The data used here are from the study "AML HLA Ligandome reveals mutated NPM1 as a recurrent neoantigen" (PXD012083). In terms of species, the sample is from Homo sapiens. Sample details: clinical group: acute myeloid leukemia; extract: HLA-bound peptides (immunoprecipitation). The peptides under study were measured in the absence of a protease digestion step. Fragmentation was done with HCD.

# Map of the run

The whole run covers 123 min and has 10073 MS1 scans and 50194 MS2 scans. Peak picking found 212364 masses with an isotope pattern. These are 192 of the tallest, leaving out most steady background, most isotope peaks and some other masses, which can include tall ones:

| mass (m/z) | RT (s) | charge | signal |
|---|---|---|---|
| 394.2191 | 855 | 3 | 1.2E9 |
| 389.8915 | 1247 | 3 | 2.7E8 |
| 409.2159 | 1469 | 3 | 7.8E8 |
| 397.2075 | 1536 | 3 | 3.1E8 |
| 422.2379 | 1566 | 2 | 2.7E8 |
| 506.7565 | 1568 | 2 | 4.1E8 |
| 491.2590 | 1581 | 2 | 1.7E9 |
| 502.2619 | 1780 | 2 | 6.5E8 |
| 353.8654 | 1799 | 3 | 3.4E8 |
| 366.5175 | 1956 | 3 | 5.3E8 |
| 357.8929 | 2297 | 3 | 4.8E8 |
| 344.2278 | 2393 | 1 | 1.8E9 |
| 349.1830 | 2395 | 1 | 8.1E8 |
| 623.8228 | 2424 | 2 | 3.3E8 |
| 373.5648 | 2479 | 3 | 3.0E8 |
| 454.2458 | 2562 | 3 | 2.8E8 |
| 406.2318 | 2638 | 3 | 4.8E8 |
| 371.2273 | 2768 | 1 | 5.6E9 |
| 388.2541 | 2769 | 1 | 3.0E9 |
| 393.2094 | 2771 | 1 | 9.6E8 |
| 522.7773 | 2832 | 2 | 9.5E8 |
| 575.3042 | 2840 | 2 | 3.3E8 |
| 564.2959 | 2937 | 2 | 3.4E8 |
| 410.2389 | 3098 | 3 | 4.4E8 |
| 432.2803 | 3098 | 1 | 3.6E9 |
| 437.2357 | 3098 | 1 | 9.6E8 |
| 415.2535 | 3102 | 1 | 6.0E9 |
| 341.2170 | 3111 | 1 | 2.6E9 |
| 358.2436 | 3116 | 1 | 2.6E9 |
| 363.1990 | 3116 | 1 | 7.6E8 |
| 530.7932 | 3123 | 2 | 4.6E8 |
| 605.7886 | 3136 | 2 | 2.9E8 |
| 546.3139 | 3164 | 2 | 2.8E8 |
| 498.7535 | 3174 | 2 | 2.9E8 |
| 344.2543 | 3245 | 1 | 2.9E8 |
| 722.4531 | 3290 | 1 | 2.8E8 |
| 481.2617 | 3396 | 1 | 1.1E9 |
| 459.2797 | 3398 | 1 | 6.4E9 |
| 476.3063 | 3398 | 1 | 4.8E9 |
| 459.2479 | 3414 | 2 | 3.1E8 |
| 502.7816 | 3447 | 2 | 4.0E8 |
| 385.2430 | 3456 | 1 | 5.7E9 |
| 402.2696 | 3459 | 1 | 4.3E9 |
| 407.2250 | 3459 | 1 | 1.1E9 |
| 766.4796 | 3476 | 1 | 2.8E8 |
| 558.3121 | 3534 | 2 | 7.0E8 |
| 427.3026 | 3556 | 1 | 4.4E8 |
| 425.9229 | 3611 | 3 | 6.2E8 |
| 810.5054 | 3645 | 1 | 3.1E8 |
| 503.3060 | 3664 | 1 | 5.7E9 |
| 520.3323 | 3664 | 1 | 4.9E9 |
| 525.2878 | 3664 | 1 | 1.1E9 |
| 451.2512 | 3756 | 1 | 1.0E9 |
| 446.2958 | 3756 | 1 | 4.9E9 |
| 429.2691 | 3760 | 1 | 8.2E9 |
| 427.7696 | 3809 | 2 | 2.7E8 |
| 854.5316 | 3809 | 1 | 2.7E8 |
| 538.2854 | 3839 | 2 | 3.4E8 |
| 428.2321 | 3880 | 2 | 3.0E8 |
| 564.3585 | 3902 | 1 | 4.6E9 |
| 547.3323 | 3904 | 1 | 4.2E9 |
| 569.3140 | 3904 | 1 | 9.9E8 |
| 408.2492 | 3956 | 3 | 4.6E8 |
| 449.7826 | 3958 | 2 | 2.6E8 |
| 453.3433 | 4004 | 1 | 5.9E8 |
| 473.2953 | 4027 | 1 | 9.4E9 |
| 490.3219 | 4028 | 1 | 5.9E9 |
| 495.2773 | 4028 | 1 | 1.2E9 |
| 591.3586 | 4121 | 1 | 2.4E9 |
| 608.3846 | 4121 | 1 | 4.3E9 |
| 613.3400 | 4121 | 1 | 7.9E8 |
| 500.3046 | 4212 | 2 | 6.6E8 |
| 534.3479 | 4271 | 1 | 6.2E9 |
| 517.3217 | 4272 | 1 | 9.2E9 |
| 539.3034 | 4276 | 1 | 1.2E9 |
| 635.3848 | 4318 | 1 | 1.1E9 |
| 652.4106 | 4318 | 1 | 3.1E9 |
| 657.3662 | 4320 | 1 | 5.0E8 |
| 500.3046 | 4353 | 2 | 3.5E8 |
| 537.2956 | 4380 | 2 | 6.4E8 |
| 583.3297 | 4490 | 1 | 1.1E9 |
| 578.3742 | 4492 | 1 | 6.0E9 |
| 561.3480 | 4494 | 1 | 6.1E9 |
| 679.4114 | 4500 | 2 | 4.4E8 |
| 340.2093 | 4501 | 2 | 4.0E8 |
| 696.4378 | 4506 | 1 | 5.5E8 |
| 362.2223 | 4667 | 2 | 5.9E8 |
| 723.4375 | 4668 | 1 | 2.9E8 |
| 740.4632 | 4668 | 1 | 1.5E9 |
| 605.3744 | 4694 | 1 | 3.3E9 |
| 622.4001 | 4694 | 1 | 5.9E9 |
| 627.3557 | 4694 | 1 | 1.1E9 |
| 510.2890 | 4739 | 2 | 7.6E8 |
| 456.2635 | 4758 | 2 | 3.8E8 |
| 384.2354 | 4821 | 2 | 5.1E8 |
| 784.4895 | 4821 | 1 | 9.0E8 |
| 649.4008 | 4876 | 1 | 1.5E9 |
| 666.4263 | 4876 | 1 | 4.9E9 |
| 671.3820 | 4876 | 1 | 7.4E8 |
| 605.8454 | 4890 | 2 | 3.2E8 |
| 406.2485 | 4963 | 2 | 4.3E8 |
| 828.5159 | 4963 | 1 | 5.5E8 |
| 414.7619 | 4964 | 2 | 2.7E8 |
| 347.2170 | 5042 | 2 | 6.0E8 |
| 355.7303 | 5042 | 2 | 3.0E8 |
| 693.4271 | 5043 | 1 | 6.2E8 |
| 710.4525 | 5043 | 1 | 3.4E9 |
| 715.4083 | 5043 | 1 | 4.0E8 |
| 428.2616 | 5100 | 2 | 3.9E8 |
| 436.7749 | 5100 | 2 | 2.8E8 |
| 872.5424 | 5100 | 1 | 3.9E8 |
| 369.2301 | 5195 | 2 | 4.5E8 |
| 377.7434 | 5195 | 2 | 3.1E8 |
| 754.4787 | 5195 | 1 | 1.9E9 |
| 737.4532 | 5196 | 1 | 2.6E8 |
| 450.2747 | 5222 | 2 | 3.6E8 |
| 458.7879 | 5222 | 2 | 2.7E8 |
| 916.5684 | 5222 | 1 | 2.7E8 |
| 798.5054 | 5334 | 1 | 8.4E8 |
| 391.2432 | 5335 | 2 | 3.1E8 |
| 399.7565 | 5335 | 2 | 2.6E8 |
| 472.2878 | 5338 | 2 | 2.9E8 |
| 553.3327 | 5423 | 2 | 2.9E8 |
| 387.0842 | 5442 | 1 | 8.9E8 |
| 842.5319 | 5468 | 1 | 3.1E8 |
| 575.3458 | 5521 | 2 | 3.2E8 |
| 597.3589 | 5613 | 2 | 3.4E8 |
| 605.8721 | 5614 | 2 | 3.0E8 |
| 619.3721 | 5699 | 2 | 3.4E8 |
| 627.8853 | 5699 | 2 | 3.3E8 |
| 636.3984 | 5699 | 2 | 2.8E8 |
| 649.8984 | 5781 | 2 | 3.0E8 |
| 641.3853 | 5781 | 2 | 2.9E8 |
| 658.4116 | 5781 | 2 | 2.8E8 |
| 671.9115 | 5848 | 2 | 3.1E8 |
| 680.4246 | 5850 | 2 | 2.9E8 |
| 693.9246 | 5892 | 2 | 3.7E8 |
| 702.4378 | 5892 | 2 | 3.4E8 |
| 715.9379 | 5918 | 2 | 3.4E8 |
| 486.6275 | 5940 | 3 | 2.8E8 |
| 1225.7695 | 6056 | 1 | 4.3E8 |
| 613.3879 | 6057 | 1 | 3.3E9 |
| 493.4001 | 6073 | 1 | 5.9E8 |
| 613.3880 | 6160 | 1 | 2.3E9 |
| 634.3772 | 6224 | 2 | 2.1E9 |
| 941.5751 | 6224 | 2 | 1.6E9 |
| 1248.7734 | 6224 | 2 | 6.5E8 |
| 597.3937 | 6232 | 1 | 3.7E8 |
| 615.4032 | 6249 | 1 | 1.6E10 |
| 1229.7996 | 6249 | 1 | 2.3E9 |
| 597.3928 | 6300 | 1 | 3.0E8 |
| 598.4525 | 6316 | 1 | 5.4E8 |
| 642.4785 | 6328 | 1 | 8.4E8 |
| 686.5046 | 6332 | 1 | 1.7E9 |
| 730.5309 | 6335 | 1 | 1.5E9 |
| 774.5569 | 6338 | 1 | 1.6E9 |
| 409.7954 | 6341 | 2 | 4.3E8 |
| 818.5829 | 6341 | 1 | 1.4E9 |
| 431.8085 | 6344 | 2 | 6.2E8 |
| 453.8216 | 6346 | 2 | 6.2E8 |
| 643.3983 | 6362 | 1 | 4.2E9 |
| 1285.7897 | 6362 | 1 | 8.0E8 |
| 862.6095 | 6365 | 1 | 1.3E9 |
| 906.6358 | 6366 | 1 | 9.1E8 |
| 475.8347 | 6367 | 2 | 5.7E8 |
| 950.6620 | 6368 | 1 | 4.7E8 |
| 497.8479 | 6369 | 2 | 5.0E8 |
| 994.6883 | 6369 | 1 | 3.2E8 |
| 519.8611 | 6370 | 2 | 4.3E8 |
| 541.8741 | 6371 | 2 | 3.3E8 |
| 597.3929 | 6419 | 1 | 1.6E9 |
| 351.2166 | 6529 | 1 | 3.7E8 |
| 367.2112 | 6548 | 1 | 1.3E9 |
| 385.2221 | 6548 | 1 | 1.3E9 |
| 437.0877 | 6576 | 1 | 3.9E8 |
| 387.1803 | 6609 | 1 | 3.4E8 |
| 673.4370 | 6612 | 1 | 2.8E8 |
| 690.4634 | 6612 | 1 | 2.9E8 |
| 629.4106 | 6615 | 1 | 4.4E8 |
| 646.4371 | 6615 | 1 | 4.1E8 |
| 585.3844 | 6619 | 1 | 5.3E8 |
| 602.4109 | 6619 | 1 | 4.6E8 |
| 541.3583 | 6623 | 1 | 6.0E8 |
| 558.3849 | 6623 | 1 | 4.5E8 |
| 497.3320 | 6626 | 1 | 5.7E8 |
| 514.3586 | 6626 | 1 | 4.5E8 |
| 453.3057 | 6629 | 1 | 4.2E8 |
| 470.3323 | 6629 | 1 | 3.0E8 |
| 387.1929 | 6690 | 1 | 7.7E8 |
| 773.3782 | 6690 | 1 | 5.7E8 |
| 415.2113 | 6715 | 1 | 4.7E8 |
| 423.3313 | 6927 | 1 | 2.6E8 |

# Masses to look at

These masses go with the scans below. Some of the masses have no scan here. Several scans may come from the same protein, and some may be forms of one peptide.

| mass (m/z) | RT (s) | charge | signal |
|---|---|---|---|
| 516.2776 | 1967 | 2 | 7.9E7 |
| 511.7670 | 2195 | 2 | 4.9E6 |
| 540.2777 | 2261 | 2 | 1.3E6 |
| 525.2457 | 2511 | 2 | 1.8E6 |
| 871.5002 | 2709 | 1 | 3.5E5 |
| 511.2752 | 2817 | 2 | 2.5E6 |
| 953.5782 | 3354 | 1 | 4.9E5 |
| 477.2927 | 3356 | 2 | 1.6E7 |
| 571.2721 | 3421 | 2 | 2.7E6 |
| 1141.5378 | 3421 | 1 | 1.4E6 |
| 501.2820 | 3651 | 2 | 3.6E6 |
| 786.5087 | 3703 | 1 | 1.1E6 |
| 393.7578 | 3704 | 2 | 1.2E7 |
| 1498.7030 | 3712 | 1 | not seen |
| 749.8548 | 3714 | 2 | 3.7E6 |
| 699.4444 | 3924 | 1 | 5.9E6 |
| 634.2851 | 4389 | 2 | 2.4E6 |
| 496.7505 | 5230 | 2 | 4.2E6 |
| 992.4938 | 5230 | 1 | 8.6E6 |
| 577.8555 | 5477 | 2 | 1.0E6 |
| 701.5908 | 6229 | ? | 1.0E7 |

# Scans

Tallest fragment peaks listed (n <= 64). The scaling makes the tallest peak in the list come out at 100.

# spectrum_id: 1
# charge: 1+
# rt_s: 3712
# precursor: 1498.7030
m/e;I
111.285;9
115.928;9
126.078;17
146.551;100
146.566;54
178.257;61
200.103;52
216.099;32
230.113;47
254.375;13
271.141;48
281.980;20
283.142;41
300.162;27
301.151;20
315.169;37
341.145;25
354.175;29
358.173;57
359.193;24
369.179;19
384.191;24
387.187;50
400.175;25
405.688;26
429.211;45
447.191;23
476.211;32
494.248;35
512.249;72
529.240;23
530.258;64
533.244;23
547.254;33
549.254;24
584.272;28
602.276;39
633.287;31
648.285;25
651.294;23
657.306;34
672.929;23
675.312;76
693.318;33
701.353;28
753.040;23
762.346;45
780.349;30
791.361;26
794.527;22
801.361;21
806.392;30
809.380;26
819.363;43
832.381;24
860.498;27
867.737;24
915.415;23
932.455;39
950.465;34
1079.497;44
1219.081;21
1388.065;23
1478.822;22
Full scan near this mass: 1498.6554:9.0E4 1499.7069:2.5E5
Marked peaks: y5+ = 549.254 | y8+ +SGL = 806.392 | b3+ +SAA = 230.113 | b4+ +Q = 358.173 | b5+ +A = 429.211 | b6+ +T = 530.258 | b7+ +Y = 693.318 | b8+ +S = 780.349 | b10+ +GL = 950.465 | b11+ +E = 1079.497 | y3-H2O+ = 315.169 | y7-H2O+ = 701.353 | b7-H2O+ = 675.312 | b8-H2O+ = 762.346 | b9-H2O+ = 819.363 | b10-H2O+ = 932.455 | internal AAQ = 271.141 | internal QAT-H2O = 283.142 | internal QAT = 301.151 | internal SGLE = 387.187
Likeliest peptide: SAAQATYSGLESQSV
Estimated probability: 0.99
Source protein: Heterogeneous nuclear ribonucleoprotein F (HNRNPF, P52597)

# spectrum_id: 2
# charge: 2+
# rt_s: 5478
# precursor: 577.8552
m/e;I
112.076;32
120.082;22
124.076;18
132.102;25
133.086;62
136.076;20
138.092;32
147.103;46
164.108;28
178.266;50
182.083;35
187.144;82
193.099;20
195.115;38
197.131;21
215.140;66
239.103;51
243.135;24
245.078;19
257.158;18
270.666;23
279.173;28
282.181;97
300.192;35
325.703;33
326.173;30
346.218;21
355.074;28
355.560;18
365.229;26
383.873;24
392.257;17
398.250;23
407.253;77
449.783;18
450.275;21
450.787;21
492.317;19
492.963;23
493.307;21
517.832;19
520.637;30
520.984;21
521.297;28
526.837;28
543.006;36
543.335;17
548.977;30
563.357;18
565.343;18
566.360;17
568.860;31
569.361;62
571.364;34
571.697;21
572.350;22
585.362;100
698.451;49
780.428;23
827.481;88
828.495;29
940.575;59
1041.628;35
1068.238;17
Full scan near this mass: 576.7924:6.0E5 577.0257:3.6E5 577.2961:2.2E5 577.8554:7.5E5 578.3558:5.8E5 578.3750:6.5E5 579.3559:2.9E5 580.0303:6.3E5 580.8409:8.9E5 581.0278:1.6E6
Marked peaks: y5+ = 585.362 | y6+ +I = 698.451 | y7+ +E = 827.481 | y8+ +I = 940.575 | y9+ +T = 1041.628 | b2+ +IT = 215.140 | b2-H2O+ = 197.131 | a2+ = 187.144 | precursor-H2O++ = 568.860 | internal PEV = 326.173
Likeliest peptide: ITIEIPEVLK
Estimated probability: 0.99
Source protein: MSL complex subunit 3 (MSL3, Q8N5Y2)

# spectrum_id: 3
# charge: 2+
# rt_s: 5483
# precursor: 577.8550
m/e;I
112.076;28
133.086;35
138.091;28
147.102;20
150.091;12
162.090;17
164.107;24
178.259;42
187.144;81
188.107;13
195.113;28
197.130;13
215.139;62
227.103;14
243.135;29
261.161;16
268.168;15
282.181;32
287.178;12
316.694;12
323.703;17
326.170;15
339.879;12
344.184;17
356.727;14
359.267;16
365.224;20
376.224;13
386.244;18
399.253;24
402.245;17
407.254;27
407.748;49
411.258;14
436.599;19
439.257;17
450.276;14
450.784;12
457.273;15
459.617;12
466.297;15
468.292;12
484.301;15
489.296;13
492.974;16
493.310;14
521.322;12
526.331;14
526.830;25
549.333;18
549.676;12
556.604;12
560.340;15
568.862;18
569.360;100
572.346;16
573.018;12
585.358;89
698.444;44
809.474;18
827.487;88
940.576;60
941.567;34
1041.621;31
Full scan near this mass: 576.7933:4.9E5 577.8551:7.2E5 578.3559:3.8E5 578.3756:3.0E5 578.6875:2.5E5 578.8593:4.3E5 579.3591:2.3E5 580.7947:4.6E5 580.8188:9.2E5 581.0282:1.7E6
Same precursor as scan 2 and at about the same time. The peaks in common include that scan's b2+, y5+, y6+, y7+, y8+ and y9+.
Marked peaks: y3+ +VLK = 359.267 | y5+ +PE = 585.358 | y6+ +I = 698.444 | y7+ +E = 827.487 | y8+ +I = 940.576 | y9+ +T = 1041.621 | y9++ = 521.322 | b2+ +IT = 215.139 | b4+ +IE = 457.273 | y7-H2O+ = 809.474 | b2-H2O+ = 197.130 | b4-H2O+ = 439.257 | a2+ = 187.144 | internal PEV = 326.170 | internal TIE = 344.184
Likeliest peptide: ITIEIPEVLK
Estimated probability: 0.99
Source protein: MSL complex subunit 3 (MSL3, Q8N5Y2)

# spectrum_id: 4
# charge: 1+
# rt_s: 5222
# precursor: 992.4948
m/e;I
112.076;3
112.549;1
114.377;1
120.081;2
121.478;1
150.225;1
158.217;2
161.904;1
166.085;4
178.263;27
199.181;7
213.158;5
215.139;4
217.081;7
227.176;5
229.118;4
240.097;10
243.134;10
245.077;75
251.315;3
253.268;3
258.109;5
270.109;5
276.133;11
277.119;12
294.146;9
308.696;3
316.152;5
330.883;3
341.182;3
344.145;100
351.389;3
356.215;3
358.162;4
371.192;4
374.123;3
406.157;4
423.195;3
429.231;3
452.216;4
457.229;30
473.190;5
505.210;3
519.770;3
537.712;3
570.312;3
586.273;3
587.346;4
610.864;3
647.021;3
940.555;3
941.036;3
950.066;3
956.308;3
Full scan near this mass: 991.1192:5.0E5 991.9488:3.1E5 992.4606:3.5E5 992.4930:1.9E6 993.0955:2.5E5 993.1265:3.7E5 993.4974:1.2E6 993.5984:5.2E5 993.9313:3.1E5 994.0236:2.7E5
Marked peaks: y1+ +F = 166.085 | y2+ +Q = 294.146 | y3+ +E = 423.195 | b2+ +DE = 245.077 | b3+ +V = 344.145 | b4+ +I = 457.229 | b5+ +I = 570.312 | y2-H2O+ = 276.133 | a2+ = 217.081 | a3+ = 316.152 | internal II-CO = 199.181 | internal VI = 213.158 | internal IE-CO = 215.139 | internal II = 227.176 | internal EV = 229.118 | internal EQ-H2O = 240.097 | internal IE = 243.134 | internal EQ = 258.109 | internal IEQ = 371.192 | Imm-F = 120.081
Likeliest peptide: DEVIIEQF
Estimated probability: 0.85
Runners-up: VEDILQEF (0.15)
Source protein: Conserved oligomeric Golgi complex subunit 2 (COG2, Q14746)

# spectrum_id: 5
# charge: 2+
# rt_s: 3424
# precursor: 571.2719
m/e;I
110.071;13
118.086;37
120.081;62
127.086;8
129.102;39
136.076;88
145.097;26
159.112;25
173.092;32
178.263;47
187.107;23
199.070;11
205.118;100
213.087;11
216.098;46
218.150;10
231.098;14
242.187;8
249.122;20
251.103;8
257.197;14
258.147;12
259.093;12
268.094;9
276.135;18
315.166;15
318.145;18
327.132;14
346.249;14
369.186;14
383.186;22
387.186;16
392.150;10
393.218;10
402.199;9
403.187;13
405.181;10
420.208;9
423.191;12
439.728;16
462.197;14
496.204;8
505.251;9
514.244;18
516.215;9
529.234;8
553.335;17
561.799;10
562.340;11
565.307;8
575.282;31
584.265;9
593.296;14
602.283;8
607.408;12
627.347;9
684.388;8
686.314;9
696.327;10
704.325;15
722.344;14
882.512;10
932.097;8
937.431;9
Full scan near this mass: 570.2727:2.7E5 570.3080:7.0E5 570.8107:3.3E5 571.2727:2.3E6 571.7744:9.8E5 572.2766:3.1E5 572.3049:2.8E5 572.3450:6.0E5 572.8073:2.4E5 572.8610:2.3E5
Relative to scan 1, this peptide measures about 357.17 Da lighter. Shifted by that mass: scan 1's b6+ to 173.092 (b2+ here), b8+ to 423.191 (b4+ here), b10+ to 593.296 (b6+ here), b11+ to 722.344 (b7+ here).
Marked peaks: y1+ +V = 118.086 | y2+ +S = 205.118 | y4+ +SQ = 420.208 | b2+ +AT = 173.092 | b4+ +YS = 423.191 | b6+ +GL = 593.296 | b7+ +E = 722.344 | b9+ +SQ = 937.431 | y2-H2O+ = 187.107 | y3-H2O+ = 315.166 | y4-H2O+ = 402.199 | y4-NH3+ = 403.187 | b3-H2O+ = 318.145 | b4-H2O+ = 405.181 | b5-H2O+ = 462.197 | b6-H2O+ = 575.282 | b7-H2O+ = 704.325 | a2+ = 145.097 | internal SQ = 216.098 | internal YS = 251.103 | internal SGL = 258.147 | internal SGLE = 387.186 | Imm-Y = 136.076
Likeliest peptide: ATYSGLESQSV
Estimated probability: 0.99
Source protein: Heterogeneous nuclear ribonucleoprotein F (HNRNPF, P52597)

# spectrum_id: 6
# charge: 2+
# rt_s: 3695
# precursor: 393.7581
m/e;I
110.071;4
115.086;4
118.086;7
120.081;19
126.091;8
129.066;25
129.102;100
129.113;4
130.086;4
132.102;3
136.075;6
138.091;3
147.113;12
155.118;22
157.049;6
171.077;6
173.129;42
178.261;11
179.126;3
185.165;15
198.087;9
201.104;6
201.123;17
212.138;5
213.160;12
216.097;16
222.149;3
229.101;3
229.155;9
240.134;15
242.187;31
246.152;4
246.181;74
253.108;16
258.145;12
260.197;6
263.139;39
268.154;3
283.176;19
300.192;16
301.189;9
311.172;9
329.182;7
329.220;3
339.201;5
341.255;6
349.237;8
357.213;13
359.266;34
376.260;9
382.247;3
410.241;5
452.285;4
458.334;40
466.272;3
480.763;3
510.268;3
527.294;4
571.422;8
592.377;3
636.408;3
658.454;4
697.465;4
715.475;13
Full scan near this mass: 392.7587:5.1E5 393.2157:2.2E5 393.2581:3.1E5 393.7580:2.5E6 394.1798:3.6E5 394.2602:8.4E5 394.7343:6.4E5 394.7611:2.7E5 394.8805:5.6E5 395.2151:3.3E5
Marked peaks: y1+ +V = 118.086 | y2+ +K = 246.181 | y3+ +L = 359.266 | y4+ +V = 458.334 | y5+ +I = 571.422 | y6+ +S = 658.454 | y7+ +G = 715.475 | b2+ +AG = 129.066 | b3+ +S = 216.097 | b4+ +I = 329.182 | y2-NH3+ = 229.155 | y3-H2O+ = 341.255 | y7-H2O+ = 697.465 | y7-H2O++ = 349.237 | b3-H2O+ = 198.087 | b4-H2O+ = 311.172 | b5-H2O+ = 410.241 | a4+ = 301.189 | internal GSI-H2O = 240.134 | internal GSI = 258.145 | internal SIV = 300.192 | internal GSIV = 357.213
Likeliest peptide: AGSIVLKV
Estimated probability: 0.98
Source protein: Actin-related protein 2/3 complex subunit 5 (ARPC5, O15511)

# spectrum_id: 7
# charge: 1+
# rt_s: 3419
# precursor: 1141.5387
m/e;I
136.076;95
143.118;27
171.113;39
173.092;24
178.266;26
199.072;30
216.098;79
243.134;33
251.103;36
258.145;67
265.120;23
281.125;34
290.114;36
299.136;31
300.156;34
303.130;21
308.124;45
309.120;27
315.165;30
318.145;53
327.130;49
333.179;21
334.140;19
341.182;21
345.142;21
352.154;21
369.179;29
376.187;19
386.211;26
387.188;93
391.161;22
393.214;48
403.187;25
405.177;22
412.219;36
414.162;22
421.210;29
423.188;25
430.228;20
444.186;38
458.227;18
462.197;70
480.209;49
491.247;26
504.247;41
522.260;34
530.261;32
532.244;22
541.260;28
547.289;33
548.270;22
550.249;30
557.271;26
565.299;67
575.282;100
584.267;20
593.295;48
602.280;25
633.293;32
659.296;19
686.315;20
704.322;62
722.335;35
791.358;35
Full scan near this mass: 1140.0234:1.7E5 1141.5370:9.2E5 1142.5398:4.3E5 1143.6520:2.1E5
The same neutral mass as scan 5, at another charge and at about the same time. Shared peaks include scan 5's b2+, b4+, b6+ and b7+.
Marked peaks: y3+ +QSV = 333.179 | b2+ +AT = 173.092 | b4+ +YS = 423.188 | b5+ +G = 480.209 | b6+ +L = 593.295 | b7+ +E = 722.335 | y3-H2O+ = 315.165 | b5-H2O+ = 462.197 | b6-H2O+ = 575.282 | b7-H2O+ = 704.322 | b8-H2O+ = 791.358 | a6+ = 565.299 | internal SGL = 258.145 | internal YSG-H2O = 290.114 | internal GLE = 300.156 | internal SQS = 303.130 | internal YSG = 308.124 | internal ESQ-H2O = 327.130 | internal TYS-H2O = 334.140 | internal ESQ = 345.142 | internal TYS = 352.154 | internal SGLE = 387.188 | internal YSGL = 421.210 | internal LESQ = 458.227 | Imm-Y = 136.076
Likeliest peptide: ATYSGLESQSV
Estimated probability: 0.99
Source protein: Heterogeneous nuclear ribonucleoprotein F (HNRNPF, P52597)

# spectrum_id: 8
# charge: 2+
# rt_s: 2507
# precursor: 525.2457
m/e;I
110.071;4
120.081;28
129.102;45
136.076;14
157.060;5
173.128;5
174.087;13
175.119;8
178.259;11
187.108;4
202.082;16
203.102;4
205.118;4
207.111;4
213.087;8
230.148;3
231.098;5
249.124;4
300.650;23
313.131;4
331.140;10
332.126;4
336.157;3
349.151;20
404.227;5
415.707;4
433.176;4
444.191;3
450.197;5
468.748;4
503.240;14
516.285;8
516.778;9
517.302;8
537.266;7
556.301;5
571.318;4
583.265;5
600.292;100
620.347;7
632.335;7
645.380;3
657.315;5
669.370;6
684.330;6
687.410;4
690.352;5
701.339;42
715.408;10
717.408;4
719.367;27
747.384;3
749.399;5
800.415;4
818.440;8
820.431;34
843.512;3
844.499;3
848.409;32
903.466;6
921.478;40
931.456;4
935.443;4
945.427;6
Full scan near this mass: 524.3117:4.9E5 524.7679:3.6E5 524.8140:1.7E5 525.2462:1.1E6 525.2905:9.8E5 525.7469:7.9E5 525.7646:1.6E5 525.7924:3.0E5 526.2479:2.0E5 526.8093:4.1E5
Marked peaks: y1+ +R = 175.119 | y4+ +PCQ = 503.240 | y5+ +P = 600.292 | y5++ = 300.650 | y6+ +T = 701.339 | y7+ +F = 848.409 | y8+ +S = 935.443 | b2+ +NS = 202.082 | b3+ +F = 349.151 | b4+ +T = 450.197 | y5-NH3+ = 583.265 | y7-H2O++ = 415.707 | b3-H2O+ = 331.140 | b3-NH3+ = 332.126 | b4-NH3+ = 433.176 | a2+ = 174.087 | internal FT = 249.124 | internal SFT = 336.157 | Imm-F = 120.081
Likeliest peptide: NSFTPPCQR
Estimated probability: 0.99
Source protein: Acetyl-CoA carboxylase 1 (ACACA, Q13085)

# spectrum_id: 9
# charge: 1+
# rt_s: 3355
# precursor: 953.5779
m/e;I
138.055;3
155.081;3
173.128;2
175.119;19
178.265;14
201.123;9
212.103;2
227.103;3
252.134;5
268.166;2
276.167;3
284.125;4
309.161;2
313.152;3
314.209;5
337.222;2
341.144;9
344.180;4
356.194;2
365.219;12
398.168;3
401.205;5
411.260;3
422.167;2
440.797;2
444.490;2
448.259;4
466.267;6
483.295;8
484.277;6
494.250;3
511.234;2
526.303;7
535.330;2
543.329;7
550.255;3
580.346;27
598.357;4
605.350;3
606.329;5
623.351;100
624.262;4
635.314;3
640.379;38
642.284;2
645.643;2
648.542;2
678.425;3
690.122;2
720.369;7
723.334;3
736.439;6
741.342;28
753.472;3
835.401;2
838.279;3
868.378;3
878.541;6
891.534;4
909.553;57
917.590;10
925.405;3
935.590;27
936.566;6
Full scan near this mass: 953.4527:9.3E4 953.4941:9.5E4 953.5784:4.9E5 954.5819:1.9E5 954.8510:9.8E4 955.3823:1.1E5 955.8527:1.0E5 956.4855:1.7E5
Marked peaks: y1+ +R = 175.119 | y2+ +T = 276.167 | y5+ +PGL = 543.329 | y6+ +P = 640.379 | y7+ +I = 753.472 | b2+ +TV = 201.123 | b3+ +I = 314.209 | b4+ +P = 411.260 | b7+ +PGL = 678.425 | y5-NH3+ = 526.303 | y6-NH3+ = 623.351 | y7-NH3+ = 736.439 | a2+ = 173.128 | precursor-NH3+ = 936.566 | internal PPG = 252.134 | internal PGL = 268.166 | internal IPPG = 365.219 | internal PPGLT = 466.267
Likeliest peptide: TVIPPGLTR
Estimated probability: 0.99
Source protein: Splicing factor 1 (SF1, Q15637)

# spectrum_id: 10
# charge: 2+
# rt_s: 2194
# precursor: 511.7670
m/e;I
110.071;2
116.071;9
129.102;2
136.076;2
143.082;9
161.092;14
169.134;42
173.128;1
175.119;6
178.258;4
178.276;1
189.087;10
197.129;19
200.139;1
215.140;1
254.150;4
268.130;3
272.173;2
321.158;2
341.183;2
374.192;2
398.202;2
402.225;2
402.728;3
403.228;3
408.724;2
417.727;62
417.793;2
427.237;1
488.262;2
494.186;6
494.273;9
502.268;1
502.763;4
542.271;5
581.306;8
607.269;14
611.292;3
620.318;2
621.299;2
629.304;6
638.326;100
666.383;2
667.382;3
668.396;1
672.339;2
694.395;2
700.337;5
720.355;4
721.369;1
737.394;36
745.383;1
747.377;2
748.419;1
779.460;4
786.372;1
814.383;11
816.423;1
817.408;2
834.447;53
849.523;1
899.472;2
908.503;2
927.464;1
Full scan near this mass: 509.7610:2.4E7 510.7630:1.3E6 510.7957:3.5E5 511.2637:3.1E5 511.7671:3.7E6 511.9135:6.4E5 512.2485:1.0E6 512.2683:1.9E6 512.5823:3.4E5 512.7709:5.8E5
Marked peaks: y1+ +R = 175.119 | y4+ +GVY = 494.273 | y5+ +S = 581.306 | y6+ +G = 638.326 | y7+ +V = 737.394 | y8+ +P = 834.447 | y8++ = 417.727 | b2+ +ST = 189.087 | y2-NH3+ = 321.158 | y6-H2O+ = 620.318 | y6-NH3+ = 621.299 | y8-H2O++ = 408.724 | b3-H2O+ = 268.130 | a2+ = 161.092 | precursor-H2O++ = 502.763 | internal PV-CO = 169.134 | internal PV = 197.129 | internal PVG = 254.150 | internal PVGS = 341.183 | internal PVGSG = 398.202 | Imm-Y = 136.076
Likeliest peptide: STPVGSGVYR
Estimated probability: 0.99
Source protein: Splicing factor 1 (SF1, Q15637)

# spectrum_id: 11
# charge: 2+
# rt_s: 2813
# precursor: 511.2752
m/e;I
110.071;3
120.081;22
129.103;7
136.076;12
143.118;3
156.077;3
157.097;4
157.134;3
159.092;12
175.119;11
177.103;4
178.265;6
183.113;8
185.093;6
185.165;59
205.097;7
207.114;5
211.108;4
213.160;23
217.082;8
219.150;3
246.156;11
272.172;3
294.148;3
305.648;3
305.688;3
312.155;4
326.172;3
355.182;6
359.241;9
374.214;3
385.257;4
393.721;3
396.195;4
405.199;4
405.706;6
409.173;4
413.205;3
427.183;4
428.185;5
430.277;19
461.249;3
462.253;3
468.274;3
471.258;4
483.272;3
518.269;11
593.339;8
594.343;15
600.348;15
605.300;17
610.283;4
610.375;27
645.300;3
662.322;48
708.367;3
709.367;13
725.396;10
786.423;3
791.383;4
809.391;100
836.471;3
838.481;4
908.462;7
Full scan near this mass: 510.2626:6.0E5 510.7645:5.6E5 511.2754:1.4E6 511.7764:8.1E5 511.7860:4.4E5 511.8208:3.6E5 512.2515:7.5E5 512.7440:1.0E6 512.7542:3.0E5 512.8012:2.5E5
Marked peaks: y1+ +R = 175.119 | y4+ +AAG = 374.214 | y5+ +S = 461.249 | y6+ +G = 518.269 | y7+ +S = 605.300 | y8+ +G = 662.322 | y9+ +F = 809.391 | y9++ = 405.199 | y10+ +V = 908.462 | b2+ +LV = 213.160 | y7-H2O++ = 294.148 | y8-NH3+ = 645.300 | y9-H2O+ = 791.383 | y9-H2O++ = 396.195 | a2+ = 185.165 | internal FG-CO = 177.103 | internal FG = 205.097 | Imm-F = 120.081
Likeliest peptide: LVFGSGSAAGR
Estimated probability: 0.99
Source protein: Leukocyte receptor cluster member 9 (LENG9, Q96B70)

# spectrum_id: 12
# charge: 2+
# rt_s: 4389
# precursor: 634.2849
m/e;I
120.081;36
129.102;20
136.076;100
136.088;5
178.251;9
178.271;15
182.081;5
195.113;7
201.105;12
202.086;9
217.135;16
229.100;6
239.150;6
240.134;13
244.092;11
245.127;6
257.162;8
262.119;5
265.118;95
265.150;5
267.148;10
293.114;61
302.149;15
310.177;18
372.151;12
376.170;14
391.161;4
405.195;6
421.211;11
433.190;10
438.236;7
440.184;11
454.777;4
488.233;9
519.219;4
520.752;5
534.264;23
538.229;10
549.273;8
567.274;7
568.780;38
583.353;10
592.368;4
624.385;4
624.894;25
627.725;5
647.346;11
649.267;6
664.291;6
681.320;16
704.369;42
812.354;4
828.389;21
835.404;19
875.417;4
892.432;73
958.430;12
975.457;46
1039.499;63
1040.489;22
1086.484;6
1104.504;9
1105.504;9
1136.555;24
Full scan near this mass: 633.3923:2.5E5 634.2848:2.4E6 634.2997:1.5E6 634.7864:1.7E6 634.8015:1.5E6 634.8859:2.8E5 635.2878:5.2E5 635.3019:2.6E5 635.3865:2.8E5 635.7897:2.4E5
Marked peaks: y1+ +Y = 182.081 | y2+ +K = 310.177 | y3+ +Q = 438.236 | y4+ +E = 567.274 | y5+ +N = 681.320 | y6+ +F = 828.389 | y7+ +F = 975.457 | y7++ = 488.233 | y8+ +E = 1104.504 | b2+ +YE = 293.114 | b3+ +F = 440.184 | b8+ = 1086.484 | y3-NH3+ = 421.211 | y4-H2O+ = 549.273 | y5-NH3+ = 664.291 | y7-NH3+ = 958.430 | a2+ = 265.118 | internal NE = 244.092 | internal QK = 257.162 | internal FN = 262.119 | internal NEQ = 372.151 | internal FNE = 391.161 | internal FNEQ = 519.219 | internal EFFN = 538.229 | Imm-F = 120.081 | Imm-Y = 136.076 | y8+ 13C = 1105.504
Likeliest peptide: YEFFNEQKY
Estimated probability: 0.99
Source protein: Ras GTPase-activating protein 3 (RASA3, Q14644)

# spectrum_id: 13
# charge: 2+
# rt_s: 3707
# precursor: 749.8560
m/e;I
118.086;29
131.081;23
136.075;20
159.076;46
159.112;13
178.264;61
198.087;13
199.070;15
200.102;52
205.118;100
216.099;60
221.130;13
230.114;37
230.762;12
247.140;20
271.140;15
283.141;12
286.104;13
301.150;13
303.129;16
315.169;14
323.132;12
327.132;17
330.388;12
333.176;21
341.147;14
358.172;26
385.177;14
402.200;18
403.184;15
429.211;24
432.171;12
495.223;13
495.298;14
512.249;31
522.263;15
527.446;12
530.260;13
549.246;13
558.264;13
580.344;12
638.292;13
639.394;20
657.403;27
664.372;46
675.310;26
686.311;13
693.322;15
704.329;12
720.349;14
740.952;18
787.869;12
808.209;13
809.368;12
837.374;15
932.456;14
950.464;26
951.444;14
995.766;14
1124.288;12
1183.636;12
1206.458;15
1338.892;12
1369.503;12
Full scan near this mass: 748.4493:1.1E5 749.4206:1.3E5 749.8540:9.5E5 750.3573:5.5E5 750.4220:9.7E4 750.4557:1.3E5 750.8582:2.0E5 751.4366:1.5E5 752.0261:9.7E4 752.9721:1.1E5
Same neutral mass as scan 1, at another charge and at about the same time. Recurring here: that scan's b3+, b4+, b5+, b6+, b7+, b10+ and y5+.
Marked peaks: y1+ +V = 118.086 | y2+ +S = 205.118 | y3+ +Q = 333.176 | y5+ +ES = 549.246 | b2+ +SA = 159.076 | b3+ +A = 230.114 | b4+ +Q = 358.172 | b5+ +A = 429.211 | b6+ +T = 530.260 | b7+ +Y = 693.322 | b9+ +SG = 837.374 | b10+ +L = 950.464 | y3-H2O+ = 315.169 | y4-H2O+ = 402.200 | y4-NH3+ = 403.184 | y9-H2O+ = 951.444 | b4-NH3+ = 341.147 | b6-H2O+ = 512.249 | b7-H2O+ = 675.310 | b10-H2O+ = 932.456 | a2+ = 131.081 | internal SQ-H2O = 198.087 | internal AQ = 200.102 | internal SQ = 216.099 | internal AAQ = 271.140 | internal QAT-H2O = 283.141 | internal QAT = 301.150 | internal SQS = 303.129 | internal ESQS = 432.171 | Imm-Y = 136.075
Likeliest peptide: SAAQATYSGLESQSV
Estimated probability: 0.99
Source protein: Heterogeneous nuclear ribonucleoprotein F (HNRNPF, P52597)

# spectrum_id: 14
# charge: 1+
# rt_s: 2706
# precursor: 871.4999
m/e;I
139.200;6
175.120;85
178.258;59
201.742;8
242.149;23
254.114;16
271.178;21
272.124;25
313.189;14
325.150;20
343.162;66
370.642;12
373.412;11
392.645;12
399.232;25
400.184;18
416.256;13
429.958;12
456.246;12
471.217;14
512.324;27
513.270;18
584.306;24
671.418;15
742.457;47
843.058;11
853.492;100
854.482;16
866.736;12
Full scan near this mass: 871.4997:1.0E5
Marked peaks: y1+ +R = 175.120 | y4+ +GAL = 416.256 | y7+ +AAI = 671.418 | y8+ +A = 742.457 | b3+ +EAA = 272.124 | b4+ +A = 343.162 | b5+ +I = 456.246 | b6+ +G = 513.270 | b7+ +A = 584.306 | y4-NH3+ = 399.232 | y5-NH3+ = 512.324 | b4-H2O+ = 325.150 | precursor-H2O+ = 853.492 | precursor-NH3+ = 854.482 | internal AIG = 242.149 | internal AAIG = 313.189
Likeliest peptide: EAAAIGALR
Estimated probability: 0.98
Source protein: Leukocyte receptor cluster member 9 (LENG9, Q96B70)

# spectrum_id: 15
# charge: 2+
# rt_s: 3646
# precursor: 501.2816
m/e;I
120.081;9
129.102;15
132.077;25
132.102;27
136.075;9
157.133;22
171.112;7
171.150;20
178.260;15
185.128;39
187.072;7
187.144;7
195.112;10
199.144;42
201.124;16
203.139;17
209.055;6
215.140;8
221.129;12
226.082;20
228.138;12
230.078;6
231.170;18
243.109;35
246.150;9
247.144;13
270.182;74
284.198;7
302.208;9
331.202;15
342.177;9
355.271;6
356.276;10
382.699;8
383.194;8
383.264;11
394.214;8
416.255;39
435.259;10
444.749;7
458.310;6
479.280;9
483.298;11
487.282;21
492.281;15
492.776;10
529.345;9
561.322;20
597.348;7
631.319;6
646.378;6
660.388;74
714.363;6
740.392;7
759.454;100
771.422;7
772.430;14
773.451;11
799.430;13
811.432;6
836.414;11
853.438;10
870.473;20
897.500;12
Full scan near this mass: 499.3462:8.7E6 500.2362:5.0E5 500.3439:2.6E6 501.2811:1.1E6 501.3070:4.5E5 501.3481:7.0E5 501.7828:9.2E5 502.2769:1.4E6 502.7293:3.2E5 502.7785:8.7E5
Marked peaks: y1+ +L = 132.102 | y2+ +A = 203.139 | y5+ +RMA = 561.322 | y6+ +V = 660.388 | y7+ +V = 759.454 | b2+ +NQ = 243.109 | b3+ +V = 342.177 | b5+ +VR = 597.348 | b7+ +MA = 799.430 | b8+ +A = 870.473 | y2-H2O+ = 185.128 | b2-NH3+ = 226.082 | b8-NH3+ = 853.438 | precursor-H2O++ = 492.281 | precursor-NH3++ = 492.776
Likeliest peptide: NQVVRMAAL
Estimated probability: 0.99
Source protein: Acetyl-CoA carboxylase 1 (ACACA, Q13085)

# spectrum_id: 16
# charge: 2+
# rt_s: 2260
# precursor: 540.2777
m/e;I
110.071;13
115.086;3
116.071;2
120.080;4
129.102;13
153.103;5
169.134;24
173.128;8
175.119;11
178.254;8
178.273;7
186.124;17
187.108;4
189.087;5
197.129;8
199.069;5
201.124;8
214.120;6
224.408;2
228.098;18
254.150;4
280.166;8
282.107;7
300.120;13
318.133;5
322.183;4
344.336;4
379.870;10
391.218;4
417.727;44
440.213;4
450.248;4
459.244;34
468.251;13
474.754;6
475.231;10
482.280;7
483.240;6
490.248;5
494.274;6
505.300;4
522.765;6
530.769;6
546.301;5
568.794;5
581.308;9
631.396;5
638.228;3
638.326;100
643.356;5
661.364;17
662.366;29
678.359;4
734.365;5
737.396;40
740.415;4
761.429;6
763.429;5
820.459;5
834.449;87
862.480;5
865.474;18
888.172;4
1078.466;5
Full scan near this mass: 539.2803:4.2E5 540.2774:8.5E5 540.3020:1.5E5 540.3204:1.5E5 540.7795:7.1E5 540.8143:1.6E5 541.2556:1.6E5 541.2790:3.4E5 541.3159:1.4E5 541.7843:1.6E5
Against scan 10, the neutral mass is about 57.02 Da heavier. Recurring here: that scan's y1+, y4+, y5+, y6+, y7+, y8+ and y8++.
Marked peaks: y1+ +R = 175.119 | y4+ +GVY = 494.274 | y5+ +S = 581.308 | y6+ +G = 638.326 | y7+ +V = 737.396 | y8+ +P = 834.449 | y8++ = 417.727 | y9++ +T = 468.251 | y9-H2O++ = 459.244 | b3-H2O+ = 228.098 | internal PV-CO = 169.134 | internal ST = 189.087 | internal PV = 197.129 | internal PVG = 254.150
Likeliest peptide: GSTPVGSGVYR
Estimated probability: 0.99
Source protein: Splicing factor 1 (SF1, Q15637)

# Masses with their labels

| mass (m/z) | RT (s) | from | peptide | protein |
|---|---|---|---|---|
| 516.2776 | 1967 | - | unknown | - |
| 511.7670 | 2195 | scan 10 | STPVGSGVYR | SF1 |
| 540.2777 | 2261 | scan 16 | GSTPVGSGVYR | SF1 |
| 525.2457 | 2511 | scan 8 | NSFTPPCQR | ACACA |
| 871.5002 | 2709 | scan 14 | EAAAIGALR | LENG9 |
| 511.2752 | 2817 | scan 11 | LVFGSGSAAGR | LENG9 |
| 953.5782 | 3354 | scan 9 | TVIPPGLTR | SF1 |
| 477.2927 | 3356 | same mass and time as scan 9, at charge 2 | TVIPPGLTR | SF1 |
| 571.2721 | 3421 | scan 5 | ATYSGLESQSV | HNRNPF |
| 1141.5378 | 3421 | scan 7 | ATYSGLESQSV | HNRNPF |
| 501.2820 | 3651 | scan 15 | NQVVRMAAL | ACACA |
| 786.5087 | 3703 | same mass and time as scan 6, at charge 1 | AGSIVLKV | ARPC5 |
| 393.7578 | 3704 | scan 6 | AGSIVLKV | ARPC5 |
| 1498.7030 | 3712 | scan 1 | SAAQATYSGLESQSV | HNRNPF |
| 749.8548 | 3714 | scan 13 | SAAQATYSGLESQSV | HNRNPF |
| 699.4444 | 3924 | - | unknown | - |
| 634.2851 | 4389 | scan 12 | YEFFNEQKY | RASA3 |
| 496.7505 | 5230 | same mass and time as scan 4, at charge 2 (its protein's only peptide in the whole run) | DEVIIEQF | COG2 (rests on one peptide) |
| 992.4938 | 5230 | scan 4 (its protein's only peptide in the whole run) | DEVIIEQF | COG2 (rests on one peptide) |
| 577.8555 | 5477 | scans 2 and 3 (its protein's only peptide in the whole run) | ITIEIPEVLK | MSL3 (rests on one peptide) |
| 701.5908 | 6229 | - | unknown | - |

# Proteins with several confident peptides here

- Scans 1, 5, 7 and 13: 2 peptides of Heterogeneous nuclear ribonucleoprotein F (HNRNPF, P52597). These scans cover residues 383-397 of its 415 residues.
- Scans 8 and 15: 2 peptides of Acetyl-CoA carboxylase 1 (ACACA, Q13085). These scans cover residues 1142-1150 and 1224-1232 of its 2346 residues.
- Scans 9, 10 and 16: 3 peptides of Splicing factor 1 (SF1, Q15637). These scans cover residues 38-46 and 452-462 of its 639 residues.
- Scans 11 and 14: 2 peptides of Leukocyte receptor cluster member 9 (LENG9, Q96B70). These scans cover residues 166-176 and 376-384 of its 501 residues.